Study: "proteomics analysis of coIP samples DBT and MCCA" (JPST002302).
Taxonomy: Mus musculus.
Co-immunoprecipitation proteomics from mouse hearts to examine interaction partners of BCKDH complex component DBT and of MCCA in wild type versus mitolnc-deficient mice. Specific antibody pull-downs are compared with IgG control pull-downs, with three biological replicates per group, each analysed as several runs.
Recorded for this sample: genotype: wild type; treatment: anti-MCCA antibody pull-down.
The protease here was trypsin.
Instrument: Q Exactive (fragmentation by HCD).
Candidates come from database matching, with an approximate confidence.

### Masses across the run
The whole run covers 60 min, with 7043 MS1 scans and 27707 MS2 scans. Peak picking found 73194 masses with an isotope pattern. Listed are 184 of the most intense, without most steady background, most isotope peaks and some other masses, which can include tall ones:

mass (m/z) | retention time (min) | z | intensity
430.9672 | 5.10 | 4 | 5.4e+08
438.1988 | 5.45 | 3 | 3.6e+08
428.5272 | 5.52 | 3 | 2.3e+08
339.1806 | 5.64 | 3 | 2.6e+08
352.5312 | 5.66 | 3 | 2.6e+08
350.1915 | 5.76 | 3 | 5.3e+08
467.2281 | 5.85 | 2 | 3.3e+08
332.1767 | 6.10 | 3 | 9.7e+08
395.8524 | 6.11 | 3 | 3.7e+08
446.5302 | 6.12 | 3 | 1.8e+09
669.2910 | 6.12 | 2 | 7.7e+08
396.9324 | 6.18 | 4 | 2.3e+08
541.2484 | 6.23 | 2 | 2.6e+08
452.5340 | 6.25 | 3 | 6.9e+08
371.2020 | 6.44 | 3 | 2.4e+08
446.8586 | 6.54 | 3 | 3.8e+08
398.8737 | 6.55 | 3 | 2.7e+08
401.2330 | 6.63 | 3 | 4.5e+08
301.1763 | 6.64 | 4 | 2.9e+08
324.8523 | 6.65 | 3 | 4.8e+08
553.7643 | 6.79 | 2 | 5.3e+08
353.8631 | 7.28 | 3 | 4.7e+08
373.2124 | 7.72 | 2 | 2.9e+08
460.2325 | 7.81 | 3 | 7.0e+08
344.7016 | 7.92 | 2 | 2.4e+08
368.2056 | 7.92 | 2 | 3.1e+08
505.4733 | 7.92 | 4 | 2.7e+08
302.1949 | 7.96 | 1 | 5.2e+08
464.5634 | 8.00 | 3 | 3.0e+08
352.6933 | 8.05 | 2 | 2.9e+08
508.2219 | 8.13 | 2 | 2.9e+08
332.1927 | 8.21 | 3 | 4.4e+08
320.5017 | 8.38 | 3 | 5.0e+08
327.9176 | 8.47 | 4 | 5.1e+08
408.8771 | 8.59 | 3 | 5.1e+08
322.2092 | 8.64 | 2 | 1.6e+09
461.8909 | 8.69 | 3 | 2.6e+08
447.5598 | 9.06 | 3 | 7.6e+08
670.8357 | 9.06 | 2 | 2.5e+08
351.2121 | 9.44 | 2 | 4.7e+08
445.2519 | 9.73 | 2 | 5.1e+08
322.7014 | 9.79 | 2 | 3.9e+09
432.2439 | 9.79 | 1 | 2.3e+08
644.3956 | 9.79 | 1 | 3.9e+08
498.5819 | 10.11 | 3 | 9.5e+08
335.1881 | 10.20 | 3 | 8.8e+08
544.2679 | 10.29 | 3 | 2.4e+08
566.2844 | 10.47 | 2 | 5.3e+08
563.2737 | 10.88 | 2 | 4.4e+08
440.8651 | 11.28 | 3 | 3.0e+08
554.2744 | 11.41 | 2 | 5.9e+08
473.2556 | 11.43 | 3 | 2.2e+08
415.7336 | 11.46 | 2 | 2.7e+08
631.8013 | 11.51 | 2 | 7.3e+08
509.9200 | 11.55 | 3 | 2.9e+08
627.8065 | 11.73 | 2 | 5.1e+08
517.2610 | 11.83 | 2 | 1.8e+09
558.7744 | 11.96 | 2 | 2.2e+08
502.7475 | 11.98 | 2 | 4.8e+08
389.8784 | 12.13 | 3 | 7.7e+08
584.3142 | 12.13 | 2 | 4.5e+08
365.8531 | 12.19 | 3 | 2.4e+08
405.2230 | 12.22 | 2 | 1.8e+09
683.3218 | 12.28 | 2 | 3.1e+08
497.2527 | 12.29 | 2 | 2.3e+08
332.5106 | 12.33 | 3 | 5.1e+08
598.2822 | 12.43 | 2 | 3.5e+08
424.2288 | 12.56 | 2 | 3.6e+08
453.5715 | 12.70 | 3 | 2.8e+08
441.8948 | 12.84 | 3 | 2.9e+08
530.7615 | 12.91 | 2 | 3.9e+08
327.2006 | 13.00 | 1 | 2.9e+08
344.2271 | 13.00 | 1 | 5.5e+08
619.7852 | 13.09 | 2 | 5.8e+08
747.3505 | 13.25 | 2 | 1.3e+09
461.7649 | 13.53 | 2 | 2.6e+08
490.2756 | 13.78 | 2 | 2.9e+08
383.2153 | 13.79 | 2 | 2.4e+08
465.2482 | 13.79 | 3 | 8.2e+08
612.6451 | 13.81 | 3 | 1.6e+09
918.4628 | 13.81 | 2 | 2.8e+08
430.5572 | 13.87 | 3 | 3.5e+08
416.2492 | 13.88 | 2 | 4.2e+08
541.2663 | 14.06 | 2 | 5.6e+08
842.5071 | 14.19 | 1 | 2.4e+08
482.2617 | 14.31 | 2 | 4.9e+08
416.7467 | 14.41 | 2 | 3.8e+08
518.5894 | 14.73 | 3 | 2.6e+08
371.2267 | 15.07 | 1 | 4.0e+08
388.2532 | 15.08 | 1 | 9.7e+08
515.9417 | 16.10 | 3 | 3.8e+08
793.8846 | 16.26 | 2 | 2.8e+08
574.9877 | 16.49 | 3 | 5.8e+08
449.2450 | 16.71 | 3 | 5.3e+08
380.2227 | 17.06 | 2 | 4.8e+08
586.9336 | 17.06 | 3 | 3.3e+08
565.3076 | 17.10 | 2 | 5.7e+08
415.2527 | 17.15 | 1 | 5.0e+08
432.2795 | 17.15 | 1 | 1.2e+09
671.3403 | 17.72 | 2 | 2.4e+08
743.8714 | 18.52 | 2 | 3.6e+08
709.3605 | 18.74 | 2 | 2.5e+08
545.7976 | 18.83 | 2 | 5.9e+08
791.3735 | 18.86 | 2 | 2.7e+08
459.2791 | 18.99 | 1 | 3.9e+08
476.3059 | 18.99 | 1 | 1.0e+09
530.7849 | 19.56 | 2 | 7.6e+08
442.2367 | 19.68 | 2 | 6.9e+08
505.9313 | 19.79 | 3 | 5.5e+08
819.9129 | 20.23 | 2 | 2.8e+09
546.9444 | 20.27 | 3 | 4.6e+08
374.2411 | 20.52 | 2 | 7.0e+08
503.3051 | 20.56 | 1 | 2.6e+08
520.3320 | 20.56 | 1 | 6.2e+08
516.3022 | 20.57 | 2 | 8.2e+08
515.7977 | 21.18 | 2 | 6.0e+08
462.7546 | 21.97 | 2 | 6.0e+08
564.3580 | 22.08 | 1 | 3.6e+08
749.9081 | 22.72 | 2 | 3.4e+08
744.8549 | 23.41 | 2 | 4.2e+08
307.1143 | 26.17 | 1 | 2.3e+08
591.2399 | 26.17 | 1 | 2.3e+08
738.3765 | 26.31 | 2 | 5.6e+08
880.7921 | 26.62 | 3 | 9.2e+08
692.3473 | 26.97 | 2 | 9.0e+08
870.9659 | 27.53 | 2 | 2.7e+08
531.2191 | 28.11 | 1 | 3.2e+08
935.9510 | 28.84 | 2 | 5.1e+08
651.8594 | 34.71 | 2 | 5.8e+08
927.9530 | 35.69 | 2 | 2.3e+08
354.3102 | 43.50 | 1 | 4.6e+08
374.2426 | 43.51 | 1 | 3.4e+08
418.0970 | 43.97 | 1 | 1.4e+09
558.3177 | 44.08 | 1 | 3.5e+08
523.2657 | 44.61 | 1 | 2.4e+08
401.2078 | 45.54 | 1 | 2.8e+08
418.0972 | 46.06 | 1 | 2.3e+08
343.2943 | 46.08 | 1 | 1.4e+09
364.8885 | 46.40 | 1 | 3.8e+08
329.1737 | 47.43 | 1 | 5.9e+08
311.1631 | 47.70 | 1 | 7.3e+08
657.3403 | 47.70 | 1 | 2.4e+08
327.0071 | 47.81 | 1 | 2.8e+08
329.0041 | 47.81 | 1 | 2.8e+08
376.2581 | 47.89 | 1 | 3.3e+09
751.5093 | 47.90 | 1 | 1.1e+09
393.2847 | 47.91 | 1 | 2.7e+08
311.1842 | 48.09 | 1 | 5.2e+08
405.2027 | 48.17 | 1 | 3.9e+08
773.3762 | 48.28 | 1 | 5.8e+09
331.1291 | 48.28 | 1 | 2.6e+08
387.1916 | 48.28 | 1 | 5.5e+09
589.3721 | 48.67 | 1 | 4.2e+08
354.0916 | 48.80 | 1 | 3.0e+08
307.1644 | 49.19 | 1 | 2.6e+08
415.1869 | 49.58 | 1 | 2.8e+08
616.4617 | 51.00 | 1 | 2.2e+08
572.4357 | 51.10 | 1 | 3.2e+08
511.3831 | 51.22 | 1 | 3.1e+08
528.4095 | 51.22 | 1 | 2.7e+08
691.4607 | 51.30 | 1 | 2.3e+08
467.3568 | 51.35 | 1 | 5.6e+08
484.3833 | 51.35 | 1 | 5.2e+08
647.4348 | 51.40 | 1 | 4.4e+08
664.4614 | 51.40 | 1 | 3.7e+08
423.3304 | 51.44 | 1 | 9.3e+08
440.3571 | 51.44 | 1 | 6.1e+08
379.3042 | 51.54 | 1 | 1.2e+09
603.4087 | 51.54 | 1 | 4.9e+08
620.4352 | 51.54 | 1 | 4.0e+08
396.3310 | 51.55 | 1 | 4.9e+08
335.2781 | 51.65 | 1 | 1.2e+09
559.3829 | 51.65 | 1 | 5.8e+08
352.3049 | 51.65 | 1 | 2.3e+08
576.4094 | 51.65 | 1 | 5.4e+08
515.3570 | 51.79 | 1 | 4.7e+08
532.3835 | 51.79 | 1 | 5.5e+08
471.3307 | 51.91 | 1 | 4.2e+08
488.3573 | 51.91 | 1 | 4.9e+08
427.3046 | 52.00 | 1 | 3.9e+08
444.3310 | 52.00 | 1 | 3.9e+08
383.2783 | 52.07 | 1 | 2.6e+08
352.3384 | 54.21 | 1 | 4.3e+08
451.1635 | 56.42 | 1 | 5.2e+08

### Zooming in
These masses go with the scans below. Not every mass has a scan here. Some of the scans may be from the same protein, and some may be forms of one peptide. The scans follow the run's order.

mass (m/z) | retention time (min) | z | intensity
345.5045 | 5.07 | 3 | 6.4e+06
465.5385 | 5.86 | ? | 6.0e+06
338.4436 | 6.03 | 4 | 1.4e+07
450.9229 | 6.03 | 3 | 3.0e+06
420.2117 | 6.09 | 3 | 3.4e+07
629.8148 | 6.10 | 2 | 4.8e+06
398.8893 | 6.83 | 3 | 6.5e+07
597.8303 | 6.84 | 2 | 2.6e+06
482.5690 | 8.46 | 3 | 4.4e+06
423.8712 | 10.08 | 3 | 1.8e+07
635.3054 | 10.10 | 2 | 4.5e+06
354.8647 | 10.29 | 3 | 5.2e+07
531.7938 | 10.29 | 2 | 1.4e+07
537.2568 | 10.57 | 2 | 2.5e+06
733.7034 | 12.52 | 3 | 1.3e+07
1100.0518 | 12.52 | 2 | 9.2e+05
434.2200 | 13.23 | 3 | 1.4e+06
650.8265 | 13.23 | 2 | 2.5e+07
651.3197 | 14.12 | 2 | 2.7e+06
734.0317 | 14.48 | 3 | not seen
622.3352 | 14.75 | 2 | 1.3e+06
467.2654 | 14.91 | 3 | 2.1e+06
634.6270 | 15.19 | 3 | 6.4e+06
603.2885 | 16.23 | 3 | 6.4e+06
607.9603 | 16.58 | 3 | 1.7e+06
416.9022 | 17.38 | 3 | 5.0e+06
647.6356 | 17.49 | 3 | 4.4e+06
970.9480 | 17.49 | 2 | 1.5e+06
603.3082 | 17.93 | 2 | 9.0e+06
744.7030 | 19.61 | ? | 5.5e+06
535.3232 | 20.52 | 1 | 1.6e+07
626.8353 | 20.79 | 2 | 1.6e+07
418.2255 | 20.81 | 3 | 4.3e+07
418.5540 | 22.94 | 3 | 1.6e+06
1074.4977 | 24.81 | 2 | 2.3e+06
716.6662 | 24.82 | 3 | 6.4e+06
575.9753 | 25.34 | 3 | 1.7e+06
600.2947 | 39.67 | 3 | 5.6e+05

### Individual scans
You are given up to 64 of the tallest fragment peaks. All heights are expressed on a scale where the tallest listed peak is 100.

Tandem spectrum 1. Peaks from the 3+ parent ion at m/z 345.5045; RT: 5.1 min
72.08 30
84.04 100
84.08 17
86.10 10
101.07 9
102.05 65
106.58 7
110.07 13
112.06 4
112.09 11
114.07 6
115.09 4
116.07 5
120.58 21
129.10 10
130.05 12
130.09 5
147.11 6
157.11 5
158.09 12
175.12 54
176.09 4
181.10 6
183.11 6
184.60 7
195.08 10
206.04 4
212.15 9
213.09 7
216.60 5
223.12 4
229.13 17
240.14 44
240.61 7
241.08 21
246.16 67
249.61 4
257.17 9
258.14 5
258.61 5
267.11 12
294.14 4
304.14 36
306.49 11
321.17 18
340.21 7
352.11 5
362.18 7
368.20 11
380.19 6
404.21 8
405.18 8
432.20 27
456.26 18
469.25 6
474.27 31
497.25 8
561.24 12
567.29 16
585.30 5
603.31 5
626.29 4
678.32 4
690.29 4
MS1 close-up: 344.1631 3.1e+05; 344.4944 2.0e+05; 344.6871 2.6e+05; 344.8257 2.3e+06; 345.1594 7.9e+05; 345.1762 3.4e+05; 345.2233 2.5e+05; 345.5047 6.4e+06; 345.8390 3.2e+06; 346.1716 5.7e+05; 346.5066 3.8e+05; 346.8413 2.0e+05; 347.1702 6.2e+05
Peptide: RM(+15.99)QEEVAR - 0.99
Protein: Plectin (Plec, Q9QXS1)
Peak labels:
72.08	imm(V)
84.04	imm(E-H2O)
101.07	imm(Q)
102.05	imm(E)
112.09	imm(R-NH3)
157.11	y1-H2O
158.09	y1-NH3
175.12	y1
216.60	b3^2
229.13	y2-NH3
240.14	b2-CH4SO
246.16	y2
304.14	b2
368.20	b3-CH4SO
404.21	a3
432.20	b3
456.26	y4-H2O
474.27	y4
497.25	b4-CH4SO
561.24	b4
585.30	y5-H2O
603.31	y5
626.29	b5-CH4SO
690.29	b5

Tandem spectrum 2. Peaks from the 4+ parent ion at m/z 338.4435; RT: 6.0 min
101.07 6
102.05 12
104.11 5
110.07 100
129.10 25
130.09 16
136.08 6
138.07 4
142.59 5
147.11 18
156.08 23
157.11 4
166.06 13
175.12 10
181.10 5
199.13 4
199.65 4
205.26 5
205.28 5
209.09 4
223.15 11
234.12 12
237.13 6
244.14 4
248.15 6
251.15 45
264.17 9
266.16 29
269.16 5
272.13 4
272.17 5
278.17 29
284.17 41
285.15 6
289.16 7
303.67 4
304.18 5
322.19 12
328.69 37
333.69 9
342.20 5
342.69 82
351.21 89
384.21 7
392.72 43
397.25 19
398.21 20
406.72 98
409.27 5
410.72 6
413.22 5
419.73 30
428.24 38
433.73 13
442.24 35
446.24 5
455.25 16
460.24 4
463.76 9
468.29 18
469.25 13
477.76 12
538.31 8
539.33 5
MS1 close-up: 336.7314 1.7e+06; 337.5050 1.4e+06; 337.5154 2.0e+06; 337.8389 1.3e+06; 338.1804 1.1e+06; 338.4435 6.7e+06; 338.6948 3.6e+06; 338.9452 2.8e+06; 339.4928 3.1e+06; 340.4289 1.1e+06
Peptide: RRLEEQAALHK - 0.99
Protein: Plectin (Plec, Q9QXS1)
Peak labels:
101.07	imm(Q)
102.05	imm(E)
110.07	imm(H)
129.10	y1-H2O
130.09	y1-NH3
142.59	y2^2
147.11	y1
157.11	b2^2
199.13	y3^2
223.15	internal-LH-CO
251.15	internal-LH
266.16	y2-H2O
269.16	b4-H2O^2
278.17	b4^2
284.17	y2
322.19	internal-ALH
333.69	b5-H2O^2
342.69	b5^2
397.25	y3
398.21	b6-NH3^2
406.72	b6^2
409.27	b3-NH3
433.73	b7-NH3^2
442.24	b7^2
468.29	y4
469.25	b8-NH3^2
477.76	b8^2
538.31	b4-NH3
539.33	y5

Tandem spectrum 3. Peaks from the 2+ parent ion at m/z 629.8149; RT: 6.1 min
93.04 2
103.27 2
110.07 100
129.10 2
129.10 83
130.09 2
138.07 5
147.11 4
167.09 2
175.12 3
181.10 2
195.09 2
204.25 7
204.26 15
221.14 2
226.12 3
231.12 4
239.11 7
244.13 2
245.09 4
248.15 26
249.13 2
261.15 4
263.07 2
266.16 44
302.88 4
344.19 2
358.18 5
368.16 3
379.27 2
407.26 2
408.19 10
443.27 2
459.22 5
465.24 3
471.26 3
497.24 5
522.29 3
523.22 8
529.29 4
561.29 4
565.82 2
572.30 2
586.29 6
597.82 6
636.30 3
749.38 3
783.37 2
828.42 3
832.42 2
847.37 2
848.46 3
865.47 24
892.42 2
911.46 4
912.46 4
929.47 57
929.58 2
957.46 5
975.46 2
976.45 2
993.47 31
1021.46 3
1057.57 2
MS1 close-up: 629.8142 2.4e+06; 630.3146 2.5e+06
Peptide: HKPM(+15.99)LIDM(+15.99)NK - 0.99
Protein: Plectin (Plec, Q9QXS1)
Peak labels:
110.07	imm(H)
129.10	y1-H2O
130.09	y1-NH3
147.11	y1
244.13	y2-NH3
245.09	internal-PM(+15.99)
248.15	b2-H2O
249.13	b2-NH3
261.15	y2
263.07	internal-DM(+15.99)
266.16	b2
344.19	y3-CH4SO
358.18	internal-PM(+15.99)L
408.19	y3
459.22	y4-CH4SO
465.24	y8-CH4SO^2
471.26	internal-PM(+15.99)LI
497.24	y8^2
523.22	y4
529.29	y9-CH4SO^2
561.29	y9^2
572.30	y5-CH4SO
586.29	internal-PM(+15.99)LID
597.82	parent-CH4SO^2
636.30	y5
749.38	y6
832.42	y7-CH4SO
929.47	y8-CH4SO
975.46	y8-H2O
976.45	y8-NH3
993.47	y8
1057.57	y9-CH4SO

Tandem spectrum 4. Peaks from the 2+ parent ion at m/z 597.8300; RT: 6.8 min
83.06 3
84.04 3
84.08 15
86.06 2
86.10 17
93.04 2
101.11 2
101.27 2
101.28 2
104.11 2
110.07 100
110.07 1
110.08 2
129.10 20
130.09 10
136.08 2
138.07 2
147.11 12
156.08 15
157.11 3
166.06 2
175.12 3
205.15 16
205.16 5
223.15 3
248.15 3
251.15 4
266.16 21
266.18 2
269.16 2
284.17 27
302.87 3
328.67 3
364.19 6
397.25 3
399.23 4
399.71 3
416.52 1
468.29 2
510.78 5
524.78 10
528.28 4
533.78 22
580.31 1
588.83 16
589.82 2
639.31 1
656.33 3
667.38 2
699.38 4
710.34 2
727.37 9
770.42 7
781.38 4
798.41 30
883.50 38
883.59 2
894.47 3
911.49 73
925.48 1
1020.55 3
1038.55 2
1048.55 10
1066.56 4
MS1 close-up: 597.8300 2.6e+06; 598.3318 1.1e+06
Against scan 2, the neutral mass is about 156.10 Da lighter. Recurring here: that scan's y1, y2, y3 and y4. Shifted by that mass, divided by the ion's charge: that scan's b6^2 to 328.67 (b5^2 here), b7^2 to 364.19 (b6^2 here), b8^2 to 399.71 (b7^2 here).
Peptide: RLEEQAALHK - 0.99
Protein: Plectin (Plec, Q9QXS1)
Peak labels:
84.04	imm(E-H2O)
84.08	imm(K-NH3)
86.10	imm(L/I)
101.11	imm(K)
110.07	imm(H)
129.10	y1-H2O
130.09	y1-NH3
147.11	y1
223.15	internal-LH-CO
251.15	internal-LH
266.16	y2-H2O
284.17	y2
328.67	b5^2
364.19	b6^2
397.25	y3
399.23	b3
399.71	b7^2
468.29	y4
524.78	b9^2
528.28	b4
588.83	parent-H2O^2
639.31	b5-NH3
656.33	b5
667.38	y6
699.38	a6
710.34	b6-NH3
727.37	b6
770.42	a7
781.38	b7-NH3
798.41	b7
883.50	a8
894.47	b8-NH3
911.49	b8
925.48	y8
1020.55	a9
1038.55	y9
1048.55	b9

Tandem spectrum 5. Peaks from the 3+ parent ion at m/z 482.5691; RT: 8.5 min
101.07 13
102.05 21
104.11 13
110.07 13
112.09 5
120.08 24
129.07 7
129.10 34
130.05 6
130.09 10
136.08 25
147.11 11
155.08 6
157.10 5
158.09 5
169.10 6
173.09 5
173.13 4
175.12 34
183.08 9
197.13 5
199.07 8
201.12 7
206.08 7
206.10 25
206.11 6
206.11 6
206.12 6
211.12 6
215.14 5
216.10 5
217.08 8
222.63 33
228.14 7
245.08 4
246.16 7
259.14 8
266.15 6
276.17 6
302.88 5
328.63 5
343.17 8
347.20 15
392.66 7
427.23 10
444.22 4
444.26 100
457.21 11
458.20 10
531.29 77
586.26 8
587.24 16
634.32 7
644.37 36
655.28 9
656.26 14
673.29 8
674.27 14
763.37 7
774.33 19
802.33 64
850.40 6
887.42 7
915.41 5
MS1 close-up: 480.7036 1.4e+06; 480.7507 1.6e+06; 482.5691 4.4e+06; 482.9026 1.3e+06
Peptide: ARN(+0.98)DESQLSPATR - 0.95
Protein: Plectin (Plec, Q9QXS1)
Peak labels:
101.07	imm(Q)
102.05	imm(E)
112.09	imm(R-NH3)
155.08	internal-AT-H2O
158.09	y1-NH3
169.10	internal-PA
173.09	internal-AT
173.13	internal-LS-CO
175.12	y1
199.07	internal-ES-H2O
201.12	internal-LS
211.12	b2-NH3
216.10	internal-SQ
217.08	internal-ES
222.63	y4^2
228.14	b2
245.08	internal-DE
259.14	y2-NH3
266.15	y5^2
276.17	y2
328.63	b6-H2O^2
343.17	b3
347.20	y3
392.66	b7-H2O^2
427.23	y4-NH3
444.26	y4
458.20	b4
531.29	y5
587.24	b5
644.37	y6
656.26	b6-H2O
674.27	b6
774.33	a7
802.33	b7
887.42	a8
915.41	b8

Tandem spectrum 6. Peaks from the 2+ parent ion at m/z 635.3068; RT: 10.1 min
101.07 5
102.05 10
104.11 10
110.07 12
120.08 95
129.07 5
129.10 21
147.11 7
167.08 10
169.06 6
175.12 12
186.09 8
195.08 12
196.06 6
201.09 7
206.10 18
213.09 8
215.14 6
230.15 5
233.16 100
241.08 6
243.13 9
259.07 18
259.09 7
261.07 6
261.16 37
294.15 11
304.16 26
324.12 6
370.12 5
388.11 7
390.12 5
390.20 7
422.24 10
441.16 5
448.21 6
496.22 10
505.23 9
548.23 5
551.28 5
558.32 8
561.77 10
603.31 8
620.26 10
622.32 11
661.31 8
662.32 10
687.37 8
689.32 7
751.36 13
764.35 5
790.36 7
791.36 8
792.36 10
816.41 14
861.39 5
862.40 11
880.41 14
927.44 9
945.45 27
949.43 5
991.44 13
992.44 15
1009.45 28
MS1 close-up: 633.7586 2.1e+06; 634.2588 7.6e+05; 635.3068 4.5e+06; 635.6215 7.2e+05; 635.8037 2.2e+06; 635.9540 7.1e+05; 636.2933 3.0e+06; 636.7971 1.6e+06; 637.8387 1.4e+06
Peptide: FLEEEAEKM(+15.99)K - 0.99
Protein: Plectin (Plec, Q9QXS1)
Peak labels:
102.05	imm(E)
120.08	imm(F)
129.10	y1-H2O
147.11	y1
201.09	internal-EA
215.14	internal-LE-CO
230.15	y2-CH4SO
233.16	a2
241.08	internal-EE-H2O
243.13	internal-LE
259.09	internal-EE
261.16	b2
294.15	y2
390.20	b3
422.24	y3
496.22	y8-H2O^2
505.23	y8^2
551.28	y4
558.32	y5-CH4SO
561.77	y9^2
603.31	parent-CH4SO^2
622.32	y5
687.37	y6-CH4SO
751.36	y6
816.41	y7-CH4SO
862.40	y7-H2O
880.41	y7
945.45	y8-CH4SO
991.44	y8-H2O
992.44	y8-H2O+i
1009.45	y8
Another precursor seems to contribute: EM(+15.99)EAELEDER [z=2] - y1 175.12, y2 304.16, y4 548.23, y5 661.31, y6 790.36, y7 861.39

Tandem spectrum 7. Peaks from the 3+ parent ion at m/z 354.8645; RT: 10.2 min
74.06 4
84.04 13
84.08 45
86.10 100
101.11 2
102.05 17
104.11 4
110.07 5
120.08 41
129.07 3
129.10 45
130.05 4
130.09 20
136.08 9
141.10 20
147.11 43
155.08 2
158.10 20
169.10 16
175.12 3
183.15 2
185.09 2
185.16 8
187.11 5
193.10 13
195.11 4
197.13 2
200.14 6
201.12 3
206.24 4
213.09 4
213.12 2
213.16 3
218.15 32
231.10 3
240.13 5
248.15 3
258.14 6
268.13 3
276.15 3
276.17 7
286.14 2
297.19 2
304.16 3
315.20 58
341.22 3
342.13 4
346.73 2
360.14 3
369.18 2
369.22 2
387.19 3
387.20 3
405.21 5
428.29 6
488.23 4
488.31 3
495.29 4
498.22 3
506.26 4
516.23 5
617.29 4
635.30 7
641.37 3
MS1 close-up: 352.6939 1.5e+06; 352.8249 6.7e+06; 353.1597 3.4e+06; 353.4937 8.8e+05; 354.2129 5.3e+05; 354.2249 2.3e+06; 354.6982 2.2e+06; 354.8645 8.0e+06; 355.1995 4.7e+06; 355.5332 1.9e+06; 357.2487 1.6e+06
Peptide: FKETELPAK - 0.99
Protein: Plectin (Plec, Q9QXS1)
Peak labels:
74.06	y1^2
84.04	imm(E-H2O)
84.08	imm(K-NH3)
86.10	imm(L/I)
101.11	imm(K)
102.05	imm(E)
120.08	imm(F)
129.10	y1-H2O
130.09	y1-NH3
141.10	internal-PA-CO
147.11	y1
158.10	y3^2
169.10	internal-PA
200.14	y2-H2O
201.12	y2-NH3
213.09	internal-ET-H2O
218.15	y2
231.10	internal-ET
240.13	internal-KE-H2O
258.14	internal-KE
276.17	b2
297.19	y3-H2O
315.20	y3
342.13	internal-ETE-H2O
360.14	internal-ETE
387.20	b3-H2O
405.21	b3
428.29	y4
488.23	internal-KETE
506.26	b4
617.29	b5-H2O
635.30	b5

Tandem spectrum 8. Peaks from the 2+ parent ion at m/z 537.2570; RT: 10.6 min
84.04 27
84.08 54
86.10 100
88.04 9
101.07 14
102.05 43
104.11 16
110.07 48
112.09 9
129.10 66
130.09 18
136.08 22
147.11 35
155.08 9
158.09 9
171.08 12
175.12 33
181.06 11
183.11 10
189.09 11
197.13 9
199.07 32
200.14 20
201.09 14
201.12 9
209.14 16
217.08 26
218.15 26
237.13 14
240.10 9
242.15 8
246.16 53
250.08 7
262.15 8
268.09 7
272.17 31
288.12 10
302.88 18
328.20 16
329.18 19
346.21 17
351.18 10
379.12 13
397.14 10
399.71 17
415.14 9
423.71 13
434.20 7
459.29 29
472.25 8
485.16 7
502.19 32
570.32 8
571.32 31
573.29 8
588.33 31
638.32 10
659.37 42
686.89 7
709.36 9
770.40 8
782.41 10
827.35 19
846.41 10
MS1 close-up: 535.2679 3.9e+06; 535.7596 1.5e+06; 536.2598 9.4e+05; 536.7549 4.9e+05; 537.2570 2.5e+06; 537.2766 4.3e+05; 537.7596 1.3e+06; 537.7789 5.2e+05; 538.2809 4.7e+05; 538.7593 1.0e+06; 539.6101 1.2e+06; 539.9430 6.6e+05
Peptide: (-17.03)-QSSEAEIQAK - 0.99
Protein: Plectin (Plec, Q9QXS1)
Peak labels:
84.04	a1
84.08	imm(K-NH3)
86.10	imm(L/I)
101.07	imm(Q)
102.05	imm(E)
129.10	y1-H2O
130.09	y1-NH3
147.11	y1
171.08	a2
181.06	b2-H2O
199.07	b2
200.14	y2-H2O
201.12	y2-NH3
218.15	y2
268.09	b3-H2O
288.12	internal-SEA
328.20	y3-H2O
329.18	y3-NH3
346.21	y3
397.14	b4-H2O
415.14	b4
459.29	y4
570.32	y5-H2O
588.33	y5
659.37	y6
770.40	y7-H2O

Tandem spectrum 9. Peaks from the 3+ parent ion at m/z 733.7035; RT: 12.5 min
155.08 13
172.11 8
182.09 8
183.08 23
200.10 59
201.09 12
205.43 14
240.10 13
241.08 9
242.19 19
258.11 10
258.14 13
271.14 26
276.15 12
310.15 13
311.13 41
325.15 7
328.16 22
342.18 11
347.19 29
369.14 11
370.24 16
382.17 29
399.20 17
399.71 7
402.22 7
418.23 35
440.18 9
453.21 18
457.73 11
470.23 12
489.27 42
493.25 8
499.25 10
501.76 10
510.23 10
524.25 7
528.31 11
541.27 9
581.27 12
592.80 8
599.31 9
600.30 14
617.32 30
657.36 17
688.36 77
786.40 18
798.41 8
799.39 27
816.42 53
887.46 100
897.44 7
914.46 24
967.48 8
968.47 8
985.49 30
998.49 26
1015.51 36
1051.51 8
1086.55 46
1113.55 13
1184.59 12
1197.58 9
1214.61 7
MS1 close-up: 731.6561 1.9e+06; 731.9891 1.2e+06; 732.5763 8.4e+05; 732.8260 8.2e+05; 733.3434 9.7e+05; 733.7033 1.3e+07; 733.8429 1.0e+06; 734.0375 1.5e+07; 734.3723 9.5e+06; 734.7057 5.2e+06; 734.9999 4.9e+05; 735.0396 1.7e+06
Peptide: LKQSAEEQAQAQAQAQAAAEK - 0.99
Protein: Plectin (Plec, Q9QXS1)
Peak labels:
172.11	internal-QA-CO
183.08	internal-AE-H2O
200.10	internal-QA
201.09	internal-AE
240.10	internal-EQ-H2O
242.19	b2
258.11	internal-EQ
258.14	y2-H2O
271.14	internal-AQA
276.15	y2
328.16	internal-QAQ
342.18	internal-AQAA
347.19	y3
370.24	b3
399.20	internal-QAQA
399.71	y8-H2O^2
418.23	y4
457.73	b8^2
489.27	y5
493.25	b9^2
499.25	y10-H2O^2
528.31	b5
592.80	b11^2
599.31	y6-H2O
600.30	y6-NH3
617.32	y6
657.36	b6
688.36	y7
786.40	b7
798.41	y8-H2O
799.39	y8-NH3
816.42	y8
887.46	y9
897.44	b8-NH3
914.46	b8
967.48	b9-H2O
968.47	b9-NH3
985.49	b9
998.49	y10-NH3
1015.51	y10
1086.55	y11
1113.55	b10
1184.59	b11
1197.58	y12-NH3
1214.61	y12

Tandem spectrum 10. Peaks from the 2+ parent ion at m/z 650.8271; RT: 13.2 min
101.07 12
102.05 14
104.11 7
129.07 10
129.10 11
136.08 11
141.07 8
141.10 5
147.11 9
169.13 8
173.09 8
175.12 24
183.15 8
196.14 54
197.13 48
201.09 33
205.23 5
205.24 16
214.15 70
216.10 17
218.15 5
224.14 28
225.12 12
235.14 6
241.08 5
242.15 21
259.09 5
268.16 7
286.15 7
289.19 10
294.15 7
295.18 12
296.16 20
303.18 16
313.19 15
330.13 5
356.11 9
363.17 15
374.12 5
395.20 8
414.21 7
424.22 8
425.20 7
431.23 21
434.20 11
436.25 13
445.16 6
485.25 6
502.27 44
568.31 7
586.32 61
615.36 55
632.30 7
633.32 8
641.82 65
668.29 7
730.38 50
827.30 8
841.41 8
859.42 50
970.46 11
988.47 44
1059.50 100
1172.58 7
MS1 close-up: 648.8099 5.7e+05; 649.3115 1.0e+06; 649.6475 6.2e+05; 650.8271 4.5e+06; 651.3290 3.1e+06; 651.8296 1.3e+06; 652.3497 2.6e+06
Peptide: QLAEEDLAQQR - 0.99
Protein: Plectin (Plec, Q9QXS1)
Peak labels:
101.07	a1
102.05	imm(E)
173.09	internal-AE-CO
175.12	y1
201.09	internal-AE
214.15	a2
224.14	b2-H2O
225.12	b2-NH3
241.08	internal-EE-H2O
242.15	b2
259.09	internal-EE
286.15	y2-NH3
295.18	b3-H2O
296.16	b3-NH3
303.18	y2
313.19	b3
330.13	internal-AEE
356.11	internal-EED-H2O
374.12	internal-EED
414.21	y3-NH3
424.22	b4-H2O
425.20	b4-NH3
431.23	y3
445.16	internal-AEED
485.25	y4-NH3
502.27	y4
615.36	y5
641.82	parent-H2O^2
668.29	b6-H2O
730.38	y6
841.41	y7-H2O
859.42	y7
970.46	y8-H2O
988.47	y8
1059.50	y9
1172.58	y10

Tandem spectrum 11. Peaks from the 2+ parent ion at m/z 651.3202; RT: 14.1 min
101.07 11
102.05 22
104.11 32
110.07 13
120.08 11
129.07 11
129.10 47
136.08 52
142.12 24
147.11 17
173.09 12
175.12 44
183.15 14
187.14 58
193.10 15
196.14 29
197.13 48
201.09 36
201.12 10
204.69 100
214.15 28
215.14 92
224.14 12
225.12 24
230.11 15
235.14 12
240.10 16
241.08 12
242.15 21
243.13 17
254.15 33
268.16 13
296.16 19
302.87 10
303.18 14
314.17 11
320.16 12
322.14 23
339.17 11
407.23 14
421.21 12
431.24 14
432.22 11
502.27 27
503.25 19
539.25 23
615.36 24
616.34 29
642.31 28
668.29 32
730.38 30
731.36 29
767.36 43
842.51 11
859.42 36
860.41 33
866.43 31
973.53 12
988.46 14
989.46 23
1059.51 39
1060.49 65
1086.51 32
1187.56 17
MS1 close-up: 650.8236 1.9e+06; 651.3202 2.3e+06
Peptide: Q(+0.98)LAEEDLAQQR - 0.45; QLAEEDLAQ(+0.98)QR - 0.20; QLAEEDLAQQR picked at isotope +1 - 0.10
Protein: Plectin (Plec, Q9QXS1), if the peptide is right
Peak labels, taking the likeliest candidate:
101.07	imm(Q)
102.05	a1
175.12	y1
215.14	a2
225.12	b2-H2O
243.13	b2
296.16	b3-H2O
303.18	y2
314.17	b3
421.21	y7-H2O^2
431.24	y3
502.27	y4
615.36	y5
642.31	parent-H2O^2
730.38	y6
859.42	y7
988.46	y8
1059.51	y9

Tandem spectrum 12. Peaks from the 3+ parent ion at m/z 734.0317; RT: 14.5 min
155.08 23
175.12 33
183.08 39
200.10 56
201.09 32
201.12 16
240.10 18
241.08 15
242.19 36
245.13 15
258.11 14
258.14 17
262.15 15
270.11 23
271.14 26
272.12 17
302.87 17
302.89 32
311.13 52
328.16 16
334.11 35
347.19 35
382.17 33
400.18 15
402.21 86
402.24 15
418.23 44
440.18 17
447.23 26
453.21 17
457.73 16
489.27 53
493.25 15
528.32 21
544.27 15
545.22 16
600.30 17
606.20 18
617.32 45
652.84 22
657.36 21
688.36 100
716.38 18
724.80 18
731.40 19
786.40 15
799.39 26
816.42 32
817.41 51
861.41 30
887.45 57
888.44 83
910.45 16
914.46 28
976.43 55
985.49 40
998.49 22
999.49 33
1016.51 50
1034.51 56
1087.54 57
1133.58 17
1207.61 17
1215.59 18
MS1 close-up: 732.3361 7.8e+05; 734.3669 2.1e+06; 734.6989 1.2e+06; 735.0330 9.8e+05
Compared with scan 9, the neutral mass is about 0.98 Da heavier. Recurring here: scan 9's b8^2, b9, b9^2, y3, y4, y5, y6 and y7. Moved by the same mass: that scan's y8 to 817.41, y9 to 888.44, y10 to 1016.51, y11 to 1087.54, y12 to 1215.59.
Peptide: LKQSAEEQAQAQAQ(+0.98)AQAAAEK - 0.60; LKQSAEEQAQAQ(+0.98)AQAQAAAEK - 0.35
The doubt is over which residue is modified.
Protein: Plectin (Plec, Q9QXS1)
Peak labels, taking the likeliest candidate:
183.08	internal-AE-H2O
200.10	internal-QA
201.09	internal-AE
240.10	internal-EQ-H2O
242.19	b2
258.11	internal-EQ
258.14	y2-H2O
271.14	internal-AQA
272.12	internal-AQ(+0.98)A
328.16	internal-QAQ
347.19	y3
400.18	internal-AQAQ(+0.98)
418.23	y4
457.73	b8^2
489.27	y5
493.25	b9^2
528.32	b5
544.27	y11^2
600.30	y6-NH3
617.32	y6
657.36	b6
688.36	y7
786.40	b7
799.39	y8-H2O
817.41	y8
888.44	y9
914.46	b8
985.49	b9
998.49	y10-H2O
1016.51	y10
1087.54	y11
1215.59	y12

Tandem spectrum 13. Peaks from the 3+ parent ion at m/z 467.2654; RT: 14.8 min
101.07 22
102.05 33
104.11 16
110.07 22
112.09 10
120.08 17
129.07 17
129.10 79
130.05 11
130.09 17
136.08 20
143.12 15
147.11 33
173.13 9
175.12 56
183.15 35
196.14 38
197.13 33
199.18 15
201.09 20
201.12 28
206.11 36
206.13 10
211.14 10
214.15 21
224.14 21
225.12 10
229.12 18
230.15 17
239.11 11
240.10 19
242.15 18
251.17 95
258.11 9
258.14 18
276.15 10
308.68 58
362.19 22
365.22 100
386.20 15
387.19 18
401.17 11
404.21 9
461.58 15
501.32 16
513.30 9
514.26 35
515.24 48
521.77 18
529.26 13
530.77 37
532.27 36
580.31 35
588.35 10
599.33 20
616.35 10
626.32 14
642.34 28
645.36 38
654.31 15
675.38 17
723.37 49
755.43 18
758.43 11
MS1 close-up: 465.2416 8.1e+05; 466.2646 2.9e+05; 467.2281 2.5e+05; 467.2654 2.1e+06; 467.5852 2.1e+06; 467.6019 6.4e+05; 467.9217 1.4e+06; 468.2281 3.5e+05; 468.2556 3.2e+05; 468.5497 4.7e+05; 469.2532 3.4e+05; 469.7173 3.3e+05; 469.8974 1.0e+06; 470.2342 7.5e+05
Peptide: LKAEAELLQQQ(+0.98)K - 0.98
Protein: Plectin (Plec, Q9QXS1)
Peak labels:
101.07	imm(Q)
102.05	imm(E)
129.10	y1-H2O
130.09	y1-NH3
147.11	y1
258.14	y2-H2O
276.15	y2
386.20	y3-H2O
387.19	y3-NH3
404.21	y3
461.58	parent-NH3^3
513.30	b5
514.26	y4-H2O
515.24	y4-NH3
532.27	y4
642.34	b6
645.36	y5
755.43	b7
758.43	y6

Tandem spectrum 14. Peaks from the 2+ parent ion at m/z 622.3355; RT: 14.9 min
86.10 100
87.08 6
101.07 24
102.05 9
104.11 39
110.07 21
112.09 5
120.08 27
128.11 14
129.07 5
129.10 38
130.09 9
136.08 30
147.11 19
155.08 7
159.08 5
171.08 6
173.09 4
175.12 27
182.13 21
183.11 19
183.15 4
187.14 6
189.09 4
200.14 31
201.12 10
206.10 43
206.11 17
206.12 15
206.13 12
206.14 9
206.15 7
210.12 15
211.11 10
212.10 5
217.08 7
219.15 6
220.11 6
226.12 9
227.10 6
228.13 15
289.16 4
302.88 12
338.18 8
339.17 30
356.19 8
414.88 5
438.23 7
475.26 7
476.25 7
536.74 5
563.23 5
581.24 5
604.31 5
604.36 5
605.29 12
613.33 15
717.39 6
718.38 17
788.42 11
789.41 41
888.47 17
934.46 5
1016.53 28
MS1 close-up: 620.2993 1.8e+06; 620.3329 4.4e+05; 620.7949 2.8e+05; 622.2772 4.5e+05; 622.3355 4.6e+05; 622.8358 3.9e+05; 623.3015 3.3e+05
Peptide: QVQVALETAQ(+0.98)R - 0.95
Protein: Plectin (Plec, Q9QXS1)
Peak labels:
86.10	imm(L/I)
101.07	a1
102.05	imm(E)
112.09	imm(R-NH3)
155.08	internal-TA-H2O
173.09	internal-TA
175.12	y1
200.14	a2
210.12	b2-H2O
211.11	b2-NH3
228.13	b2
338.18	b3-H2O
339.17	b3-NH3
356.19	b3
438.23	b4-NH3
476.25	y4
605.29	y5
613.33	parent-H2O^2
718.38	y6
789.41	y7
888.47	y8
1016.53	y9

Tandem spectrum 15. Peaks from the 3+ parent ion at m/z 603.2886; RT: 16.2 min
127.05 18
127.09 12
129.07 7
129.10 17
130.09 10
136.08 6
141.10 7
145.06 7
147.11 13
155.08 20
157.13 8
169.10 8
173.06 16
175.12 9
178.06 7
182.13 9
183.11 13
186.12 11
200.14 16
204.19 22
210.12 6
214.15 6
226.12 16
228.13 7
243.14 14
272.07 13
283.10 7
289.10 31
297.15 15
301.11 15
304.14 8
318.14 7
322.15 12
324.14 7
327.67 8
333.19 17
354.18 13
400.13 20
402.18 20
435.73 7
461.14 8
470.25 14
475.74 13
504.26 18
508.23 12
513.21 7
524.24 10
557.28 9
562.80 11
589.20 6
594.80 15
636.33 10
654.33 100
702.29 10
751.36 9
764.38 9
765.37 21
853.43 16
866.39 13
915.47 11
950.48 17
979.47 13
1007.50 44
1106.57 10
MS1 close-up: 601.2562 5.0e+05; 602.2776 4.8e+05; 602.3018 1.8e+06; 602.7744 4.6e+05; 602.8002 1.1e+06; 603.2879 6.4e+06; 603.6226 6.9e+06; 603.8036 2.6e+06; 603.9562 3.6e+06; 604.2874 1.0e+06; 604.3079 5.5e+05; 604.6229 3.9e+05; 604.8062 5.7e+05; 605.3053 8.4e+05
Peptide: GDQC(+57.02)QLVGPAQPSHWK - 0.99
Protein: Plectin (Plec, Q9QXS1)
Peak labels:
127.09	internal-GP-CO
129.10	y1-H2O
130.09	y1-NH3
141.10	internal-PA-CO
145.06	a2
147.11	y1
155.08	internal-GP
169.10	internal-PA
173.06	b2
226.12	internal-QP
283.10	b3-H2O
289.10	internal-QC(+57.02)
297.15	internal-PAQ
301.11	b3
304.14	internal-PSH-H2O
322.15	internal-PSH
324.14	internal-HW
327.67	y5^2
333.19	y2
354.18	internal-GPAQ
402.18	internal-C(+57.02)QL
461.14	b4
470.25	y3
475.74	y8^2
504.26	y9^2
508.23	internal-PSHW
557.28	y4
589.20	b5
636.33	y5-H2O
654.33	y5
702.29	b6
764.38	y6-H2O
765.37	y6-NH3
853.43	y7
950.48	y8
1007.50	y9
1106.57	y10
Another precursor seems to contribute: QVLDNLTM(+15.99)EK [z=2] - b2 228.13, y4 524.24, y6 751.36, y7 866.39, y8 979.47

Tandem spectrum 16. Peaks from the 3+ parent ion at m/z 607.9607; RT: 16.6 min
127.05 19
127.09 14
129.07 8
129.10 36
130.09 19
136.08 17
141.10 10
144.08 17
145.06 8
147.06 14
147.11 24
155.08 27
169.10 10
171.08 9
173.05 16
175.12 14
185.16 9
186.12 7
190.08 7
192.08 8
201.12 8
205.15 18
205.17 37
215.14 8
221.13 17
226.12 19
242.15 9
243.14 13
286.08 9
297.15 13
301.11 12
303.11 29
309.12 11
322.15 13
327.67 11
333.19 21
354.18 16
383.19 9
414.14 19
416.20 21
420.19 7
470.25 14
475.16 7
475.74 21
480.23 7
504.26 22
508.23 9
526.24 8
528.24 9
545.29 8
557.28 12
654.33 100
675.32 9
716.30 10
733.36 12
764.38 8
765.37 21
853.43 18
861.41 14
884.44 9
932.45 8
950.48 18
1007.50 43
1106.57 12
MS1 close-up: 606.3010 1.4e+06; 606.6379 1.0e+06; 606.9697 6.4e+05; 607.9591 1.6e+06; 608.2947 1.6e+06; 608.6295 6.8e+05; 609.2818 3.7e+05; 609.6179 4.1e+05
Relative to scan 15, this peptide measures about 14.02 Da heavier. The peaks in common include scan 15's y5, y5^2, y7, y8, y8^2, y9, y9^2 and y10. Shifted by that mass: scan 15's b4 to 475.16, b6 to 716.30.
Peptide: GDQC(+71.04)QLVGPAQPSHWK - 0.90
Protein: Plectin (Plec, Q9QXS1)
Peak labels:
127.09	internal-GP-CO
129.10	y1-H2O
130.09	y1-NH3
141.10	internal-PA-CO
145.06	a2
147.11	y1
155.08	internal-GP
169.10	internal-PA
173.05	b2
226.12	internal-QP
242.15	internal-QL
297.15	internal-PAQ
301.11	b3
303.11	internal-QC(+71.04)
322.15	internal-PSH
327.67	y5^2
333.19	y2
354.18	internal-GPAQ
383.19	y6-NH3^2
416.20	internal-C(+71.04)QL
470.25	y3
475.16	b4
475.74	y8^2
504.26	y9^2
508.23	internal-PSHW
557.28	y4
654.33	y5
716.30	b6
764.38	y6-H2O
765.37	y6-NH3
853.43	y7
950.48	y8
1007.50	y9
1106.57	y10

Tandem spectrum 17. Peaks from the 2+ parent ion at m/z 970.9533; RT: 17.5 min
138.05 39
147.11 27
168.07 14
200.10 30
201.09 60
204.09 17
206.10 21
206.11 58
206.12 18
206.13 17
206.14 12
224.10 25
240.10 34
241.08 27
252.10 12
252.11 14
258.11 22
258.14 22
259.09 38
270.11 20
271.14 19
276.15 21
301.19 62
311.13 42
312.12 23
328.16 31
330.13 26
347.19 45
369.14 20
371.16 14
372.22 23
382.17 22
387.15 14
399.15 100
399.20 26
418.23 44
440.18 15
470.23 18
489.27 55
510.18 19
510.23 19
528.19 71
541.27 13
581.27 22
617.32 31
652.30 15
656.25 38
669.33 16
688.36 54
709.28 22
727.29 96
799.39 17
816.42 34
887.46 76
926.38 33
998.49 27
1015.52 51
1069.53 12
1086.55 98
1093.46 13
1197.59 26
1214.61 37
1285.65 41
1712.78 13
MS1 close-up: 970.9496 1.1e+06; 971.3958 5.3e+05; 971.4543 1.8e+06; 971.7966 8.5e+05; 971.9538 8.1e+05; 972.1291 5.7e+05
Compared with scan 9, this peptide measures about 258.20 Da lighter. Recurring here: scan 9's y5, y6, y7, y8, y9, y10, y11 and y12. Shifted by that mass: scan 9's b6 to 399.15 (b4 here), b7 to 528.19 (b5 here), b8 to 656.25 (b6 here), b9 to 727.29 (b7 here), b11 to 926.38 (b9 here).
Peptide: (-17.03)-QSAEEQAQAQAQAQAAAEK - 0.99
Protein: Plectin (Plec, Q9QXS1)
Peak labels:
147.11	y1
200.10	internal-QA
201.09	internal-AE
240.10	internal-EQ-H2O
241.08	internal-EE-H2O
252.10	b3-H2O
258.11	internal-EQ
258.14	y2-H2O
259.09	internal-EE
270.11	b3
271.14	internal-AQA
276.15	y2
312.12	internal-AEE-H2O
328.16	internal-QAQ
330.13	internal-AEE
347.19	y3
369.14	internal-EEQ-H2O
371.16	a4
387.15	internal-EEQ
399.15	b4
399.20	internal-QAQA
418.23	y4
489.27	y5
510.18	b5-H2O
528.19	b5
617.32	y6
656.25	b6
688.36	y7
709.28	b7-H2O
727.29	b7
799.39	y8-NH3
816.42	y8
887.46	y9
926.38	b9
998.49	y10-NH3
1015.52	y10
1069.53	y11-NH3
1086.55	y11
1214.61	y12
1285.65	y13

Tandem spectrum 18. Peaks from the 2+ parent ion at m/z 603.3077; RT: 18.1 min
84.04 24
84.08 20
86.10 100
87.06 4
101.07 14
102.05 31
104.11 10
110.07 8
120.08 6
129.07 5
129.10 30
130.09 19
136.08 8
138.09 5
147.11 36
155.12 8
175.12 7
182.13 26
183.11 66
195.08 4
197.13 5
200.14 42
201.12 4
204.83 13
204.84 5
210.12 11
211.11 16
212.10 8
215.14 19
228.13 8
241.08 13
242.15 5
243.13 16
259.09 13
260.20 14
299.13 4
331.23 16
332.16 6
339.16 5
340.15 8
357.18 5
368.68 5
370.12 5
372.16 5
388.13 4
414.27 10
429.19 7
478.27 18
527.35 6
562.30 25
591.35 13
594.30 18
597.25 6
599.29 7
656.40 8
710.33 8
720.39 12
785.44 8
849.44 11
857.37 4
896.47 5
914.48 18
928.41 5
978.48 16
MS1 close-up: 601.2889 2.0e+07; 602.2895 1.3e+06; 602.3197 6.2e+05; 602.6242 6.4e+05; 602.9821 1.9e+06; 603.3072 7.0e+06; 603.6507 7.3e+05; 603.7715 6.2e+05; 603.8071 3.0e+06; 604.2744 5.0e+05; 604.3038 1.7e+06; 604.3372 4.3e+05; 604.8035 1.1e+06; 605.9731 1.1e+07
Peptide: QVEEEIM(+15.99)ALK - 0.99
Protein: Plectin (Plec, Q9QXS1)
Peak labels:
84.04	imm(E-H2O)
84.08	imm(K-NH3)
86.10	imm(L/I)
101.07	a1
102.05	imm(E)
129.10	y1-H2O
130.09	y1-NH3
147.11	y1
200.14	a2
210.12	b2-H2O
211.11	b2-NH3
215.14	internal-EI-CO
228.13	b2
241.08	internal-EE-H2O
243.13	internal-EI
259.09	internal-EE
260.20	y2
331.23	y3
332.16	internal-IM(+15.99)A
339.16	b3-H2O
340.15	b3-NH3
357.18	b3
370.12	internal-EEE-H2O
388.13	internal-EEE
414.27	y4-CH4SO
478.27	y4
527.35	y5-CH4SO
591.35	y5
594.30	parent-H2O^2
597.25	b5-H2O
656.40	y6-CH4SO
710.33	b6-H2O
720.39	y6
785.44	y7-CH4SO
849.44	y7
857.37	b7-H2O
914.48	y8-CH4SO
928.41	b8-H2O
978.48	y8

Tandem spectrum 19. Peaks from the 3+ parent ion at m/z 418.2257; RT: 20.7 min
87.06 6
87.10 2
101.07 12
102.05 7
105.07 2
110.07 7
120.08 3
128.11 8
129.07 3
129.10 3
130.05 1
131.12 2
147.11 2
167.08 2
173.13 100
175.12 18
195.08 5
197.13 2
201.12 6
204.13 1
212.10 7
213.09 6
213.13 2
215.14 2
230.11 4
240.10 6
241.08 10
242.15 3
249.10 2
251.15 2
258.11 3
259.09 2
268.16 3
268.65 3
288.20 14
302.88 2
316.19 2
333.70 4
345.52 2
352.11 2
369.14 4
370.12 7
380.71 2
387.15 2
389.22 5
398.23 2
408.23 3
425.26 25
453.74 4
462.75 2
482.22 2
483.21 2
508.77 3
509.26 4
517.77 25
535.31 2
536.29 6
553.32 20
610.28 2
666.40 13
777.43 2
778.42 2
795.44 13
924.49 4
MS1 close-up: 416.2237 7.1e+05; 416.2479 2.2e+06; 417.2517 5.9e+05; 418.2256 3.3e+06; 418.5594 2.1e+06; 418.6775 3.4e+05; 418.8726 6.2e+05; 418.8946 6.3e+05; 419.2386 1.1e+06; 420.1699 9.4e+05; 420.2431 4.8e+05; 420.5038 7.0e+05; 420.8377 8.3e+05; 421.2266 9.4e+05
Peptide: SIQEELQHLR - 0.99
Protein: Plectin (Plec, Q9QXS1)
Peak labels:
101.07	imm(Q)
102.05	imm(E)
110.07	imm(H)
173.13	a2
175.12	y1
201.12	b2
213.13	y3^2
230.11	internal-QE-CO
240.10	internal-QE-H2O
241.08	internal-EE-H2O
242.15	internal-IQ
251.15	internal-HL
258.11	internal-QE
259.09	internal-EE
268.65	y4-NH3^2
288.20	y2
333.70	y5^2
369.14	internal-QEE-H2O
387.15	internal-QEE
389.22	y6-H2O^2
398.23	y6^2
408.23	y3-NH3
425.26	y3
453.74	y7-H2O^2
462.75	y7^2
517.77	y8-H2O^2
535.31	y4-H2O
536.29	y4-NH3
553.32	y4
666.40	y5
777.43	y6-H2O
778.42	y6-NH3
795.44	y6
924.49	y7

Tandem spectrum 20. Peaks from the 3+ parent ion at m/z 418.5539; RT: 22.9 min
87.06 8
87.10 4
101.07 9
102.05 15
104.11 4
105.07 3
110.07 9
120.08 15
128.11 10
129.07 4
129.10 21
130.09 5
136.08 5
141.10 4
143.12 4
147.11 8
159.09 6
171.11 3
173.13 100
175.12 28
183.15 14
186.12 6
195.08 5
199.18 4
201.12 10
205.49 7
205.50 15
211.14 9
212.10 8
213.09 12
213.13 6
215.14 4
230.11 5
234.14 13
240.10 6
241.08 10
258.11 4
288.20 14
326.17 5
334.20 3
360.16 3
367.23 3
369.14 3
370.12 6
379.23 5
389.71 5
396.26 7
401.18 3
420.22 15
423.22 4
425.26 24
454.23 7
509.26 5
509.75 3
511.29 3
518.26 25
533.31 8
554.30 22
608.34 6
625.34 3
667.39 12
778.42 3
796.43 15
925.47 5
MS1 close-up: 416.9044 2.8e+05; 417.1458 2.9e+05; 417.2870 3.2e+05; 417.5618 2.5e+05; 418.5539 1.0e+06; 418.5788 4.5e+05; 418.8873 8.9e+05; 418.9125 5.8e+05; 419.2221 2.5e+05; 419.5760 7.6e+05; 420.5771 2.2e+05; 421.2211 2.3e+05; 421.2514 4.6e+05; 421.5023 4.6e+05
Compared with scan 19, the neutral mass is about 0.98 Da heavier. The peaks in common include scan 19's b2, y1, y2, y3 and y3^2. Shifted by that mass, divided by the ion's charge: scan 19's y4 to 554.30, y5 to 667.39, y5^2 to 334.20, y6 to 796.43, y7 to 925.47.
Peptide: SIQEELQ(+0.98)HLR - 0.99
Protein: Plectin (Plec, Q9QXS1)
Peak labels:
101.07	imm(Q)
102.05	imm(E)
110.07	imm(H)
173.13	a2
175.12	y1
201.12	b2
213.13	y3^2
230.11	internal-QE-CO
240.10	internal-QE-H2O
258.11	internal-QE
288.20	y2
334.20	y5^2
389.71	y6-H2O^2
425.26	y3
454.23	y7-H2O^2
518.26	y8-H2O^2
554.30	y4
667.39	y5
778.42	y6-H2O
796.43	y6
925.47	y7

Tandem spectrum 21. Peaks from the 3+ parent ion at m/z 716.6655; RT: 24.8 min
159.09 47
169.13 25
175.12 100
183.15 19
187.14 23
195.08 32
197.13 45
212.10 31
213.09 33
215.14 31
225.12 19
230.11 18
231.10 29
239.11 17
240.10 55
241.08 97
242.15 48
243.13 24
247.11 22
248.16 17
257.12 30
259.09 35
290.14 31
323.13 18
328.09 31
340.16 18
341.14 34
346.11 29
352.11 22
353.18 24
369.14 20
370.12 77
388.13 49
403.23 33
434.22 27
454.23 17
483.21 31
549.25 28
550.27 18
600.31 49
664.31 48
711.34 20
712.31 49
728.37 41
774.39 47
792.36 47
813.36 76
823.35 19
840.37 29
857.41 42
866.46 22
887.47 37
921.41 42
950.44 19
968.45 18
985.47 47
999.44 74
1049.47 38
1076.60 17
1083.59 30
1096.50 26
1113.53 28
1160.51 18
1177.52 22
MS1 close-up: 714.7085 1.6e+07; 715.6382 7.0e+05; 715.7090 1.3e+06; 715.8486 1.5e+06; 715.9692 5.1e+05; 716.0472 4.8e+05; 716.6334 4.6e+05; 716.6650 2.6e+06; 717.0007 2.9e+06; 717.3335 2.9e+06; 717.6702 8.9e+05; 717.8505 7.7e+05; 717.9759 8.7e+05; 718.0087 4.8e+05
Peptide: EEELQQTLQQEQNM(+15.99)LDR - 0.99
Protein: Plectin (Plec, Q9QXS1)
Peak labels:
175.12	y1
231.10	a2
241.08	b2-H2O
259.09	b2
290.14	y2
370.12	b3-H2O
388.13	b3
403.23	y3
483.21	b4-H2O
550.27	y4
600.31	y5-CH4SO
664.31	y5
728.37	y6-CH4SO
792.36	y6
840.37	b7-H2O
857.41	y7-CH4SO
921.41	y7
985.47	y8-CH4SO
1049.47	y8
1113.53	y9-CH4SO
1160.51	y9-NH3
1177.52	y9

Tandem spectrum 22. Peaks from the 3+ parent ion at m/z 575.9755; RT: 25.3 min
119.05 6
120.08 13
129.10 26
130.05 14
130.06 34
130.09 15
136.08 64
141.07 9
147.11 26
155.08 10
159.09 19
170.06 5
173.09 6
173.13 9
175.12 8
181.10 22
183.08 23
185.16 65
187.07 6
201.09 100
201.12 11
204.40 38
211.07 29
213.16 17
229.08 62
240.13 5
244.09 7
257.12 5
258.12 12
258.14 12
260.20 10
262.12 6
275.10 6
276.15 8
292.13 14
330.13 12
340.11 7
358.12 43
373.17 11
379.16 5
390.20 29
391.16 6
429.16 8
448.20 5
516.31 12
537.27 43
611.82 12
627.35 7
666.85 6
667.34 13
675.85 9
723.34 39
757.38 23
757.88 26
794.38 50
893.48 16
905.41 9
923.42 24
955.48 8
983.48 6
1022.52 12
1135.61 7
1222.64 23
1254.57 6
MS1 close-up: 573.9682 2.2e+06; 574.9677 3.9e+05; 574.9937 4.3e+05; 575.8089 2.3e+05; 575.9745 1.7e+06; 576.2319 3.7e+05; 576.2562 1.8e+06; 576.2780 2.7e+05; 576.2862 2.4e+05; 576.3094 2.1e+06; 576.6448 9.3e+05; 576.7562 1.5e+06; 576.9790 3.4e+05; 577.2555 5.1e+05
Peptide: VIYQSLEGAVQAGQLK and a sodium ion in place of a proton (+21.982 Da), position not fixed by the fragments - 0.90
Protein: Plectin (Plec, Q9QXS1)
Peak labels:
129.10	y1-H2O
130.09	y1-NH3
136.08	imm(Y)
147.11	y1
185.16	a2
213.16	b2
257.12	internal-QAG
260.20	y2
379.16	internal-YQS
516.31	y5
611.82	y12^2
627.35	y6-NH3
666.85	y13-H2O^2
667.34	y13-NH3^2
675.85	y13^2
757.38	y14^2
757.88	y14^2+i
955.48	a9
983.48	b9
1022.52	y10
1135.61	y11
1222.64	y12

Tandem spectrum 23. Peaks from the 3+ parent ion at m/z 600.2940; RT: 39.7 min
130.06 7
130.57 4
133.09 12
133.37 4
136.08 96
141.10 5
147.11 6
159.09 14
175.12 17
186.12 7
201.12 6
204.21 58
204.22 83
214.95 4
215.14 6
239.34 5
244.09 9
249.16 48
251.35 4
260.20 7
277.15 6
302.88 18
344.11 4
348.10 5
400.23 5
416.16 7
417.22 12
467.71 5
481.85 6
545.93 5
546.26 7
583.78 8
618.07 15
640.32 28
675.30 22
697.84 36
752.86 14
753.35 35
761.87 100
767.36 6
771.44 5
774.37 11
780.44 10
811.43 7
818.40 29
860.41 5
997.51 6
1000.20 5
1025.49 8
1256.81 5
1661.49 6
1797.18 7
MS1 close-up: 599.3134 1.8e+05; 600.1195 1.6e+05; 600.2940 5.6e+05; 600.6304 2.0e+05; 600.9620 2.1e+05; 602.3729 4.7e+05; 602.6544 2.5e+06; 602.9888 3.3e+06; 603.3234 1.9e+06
Peptide: unidentified

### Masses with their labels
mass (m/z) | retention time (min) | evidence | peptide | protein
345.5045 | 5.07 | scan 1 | RM(+15.99)QEEVAR | Plec
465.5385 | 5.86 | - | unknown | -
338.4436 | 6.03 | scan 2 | RRLEEQAALHK | Plec
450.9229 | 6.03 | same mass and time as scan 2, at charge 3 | RRLEEQAALHK | Plec
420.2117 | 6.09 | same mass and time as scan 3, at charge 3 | HKPM(+15.99)LIDM(+15.99)NK | Plec
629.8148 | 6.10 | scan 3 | HKPM(+15.99)LIDM(+15.99)NK | Plec
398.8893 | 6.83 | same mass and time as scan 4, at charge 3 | RLEEQAALHK | Plec
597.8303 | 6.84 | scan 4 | RLEEQAALHK | Plec
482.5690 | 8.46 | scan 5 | ARN(+0.98)DESQLSPATR | Plec
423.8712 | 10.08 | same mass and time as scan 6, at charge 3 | FLEEEAEKM(+15.99)K | Plec
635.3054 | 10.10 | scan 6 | FLEEEAEKM(+15.99)K | Plec
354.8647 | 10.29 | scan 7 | FKETELPAK | Plec
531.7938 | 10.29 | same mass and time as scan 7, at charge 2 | FKETELPAK | Plec
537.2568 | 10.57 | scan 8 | (-17.03)-QSSEAEIQAK | Plec
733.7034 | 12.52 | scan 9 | LKQSAEEQAQAQAQAQAAAEK | Plec
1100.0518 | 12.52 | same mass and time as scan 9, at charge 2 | LKQSAEEQAQAQAQAQAAAEK | Plec
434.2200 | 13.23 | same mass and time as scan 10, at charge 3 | QLAEEDLAQQR | Plec
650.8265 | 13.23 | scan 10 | QLAEEDLAQQR | Plec
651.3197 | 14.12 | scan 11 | Q(+0.98)LAEEDLAQQR (only a guess) | Plec, if the peptide is right
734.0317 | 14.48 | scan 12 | LKQSAEEQAQAQAQ(+0.98)AQAAAEK (site uncertain) | Plec
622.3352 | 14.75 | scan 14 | QVQVALETAQ(+0.98)R | Plec
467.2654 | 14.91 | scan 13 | LKAEAELLQQQ(+0.98)K | Plec
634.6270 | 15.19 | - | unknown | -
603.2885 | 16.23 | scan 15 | GDQC(+57.02)QLVGPAQPSHWK | Plec
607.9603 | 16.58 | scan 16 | GDQC(+71.04)QLVGPAQPSHWK | Plec
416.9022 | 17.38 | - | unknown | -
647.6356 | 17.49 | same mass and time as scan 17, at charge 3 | (-17.03)-QSAEEQAQAQAQAQAAAEK | Plec
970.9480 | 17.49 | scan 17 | (-17.03)-QSAEEQAQAQAQAQAAAEK | Plec
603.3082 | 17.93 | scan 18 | QVEEEIM(+15.99)ALK | Plec
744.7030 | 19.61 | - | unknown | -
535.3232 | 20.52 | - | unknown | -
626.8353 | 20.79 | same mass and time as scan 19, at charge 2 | SIQEELQHLR | Plec
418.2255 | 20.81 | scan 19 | SIQEELQHLR | Plec
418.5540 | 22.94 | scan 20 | SIQEELQ(+0.98)HLR | Plec
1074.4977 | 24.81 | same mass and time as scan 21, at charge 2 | EEELQQTLQQEQNM(+15.99)LDR | Plec
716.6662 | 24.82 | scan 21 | EEELQQTLQQEQNM(+15.99)LDR | Plec
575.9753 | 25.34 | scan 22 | VIYQSLEGAVQAGQLK plus a sodium ion in place of a proton (+21.982 Da), site not determined | Plec
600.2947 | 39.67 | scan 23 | unknown | -

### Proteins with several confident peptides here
- Scans 1, 2, 3, 4, 5, 6, 7, 8, 9, 10, 12, 13, 14, 15, 16, 17, 18, 19, 20, 21 and 22: 18 peptides of Plectin (Plec, Q9QXS1). These scans cover residues 348-357, 472-480, 489-504, 720-732, 970-985, 1541-1548, 1562-1581, 1707-1717, 2023-2033, 2067-2076, 2207-2223, 2262-2282, 2410-2419, 2440-2450 and 2470-2481 of its 4691 residues. Scan 11 may belong here too.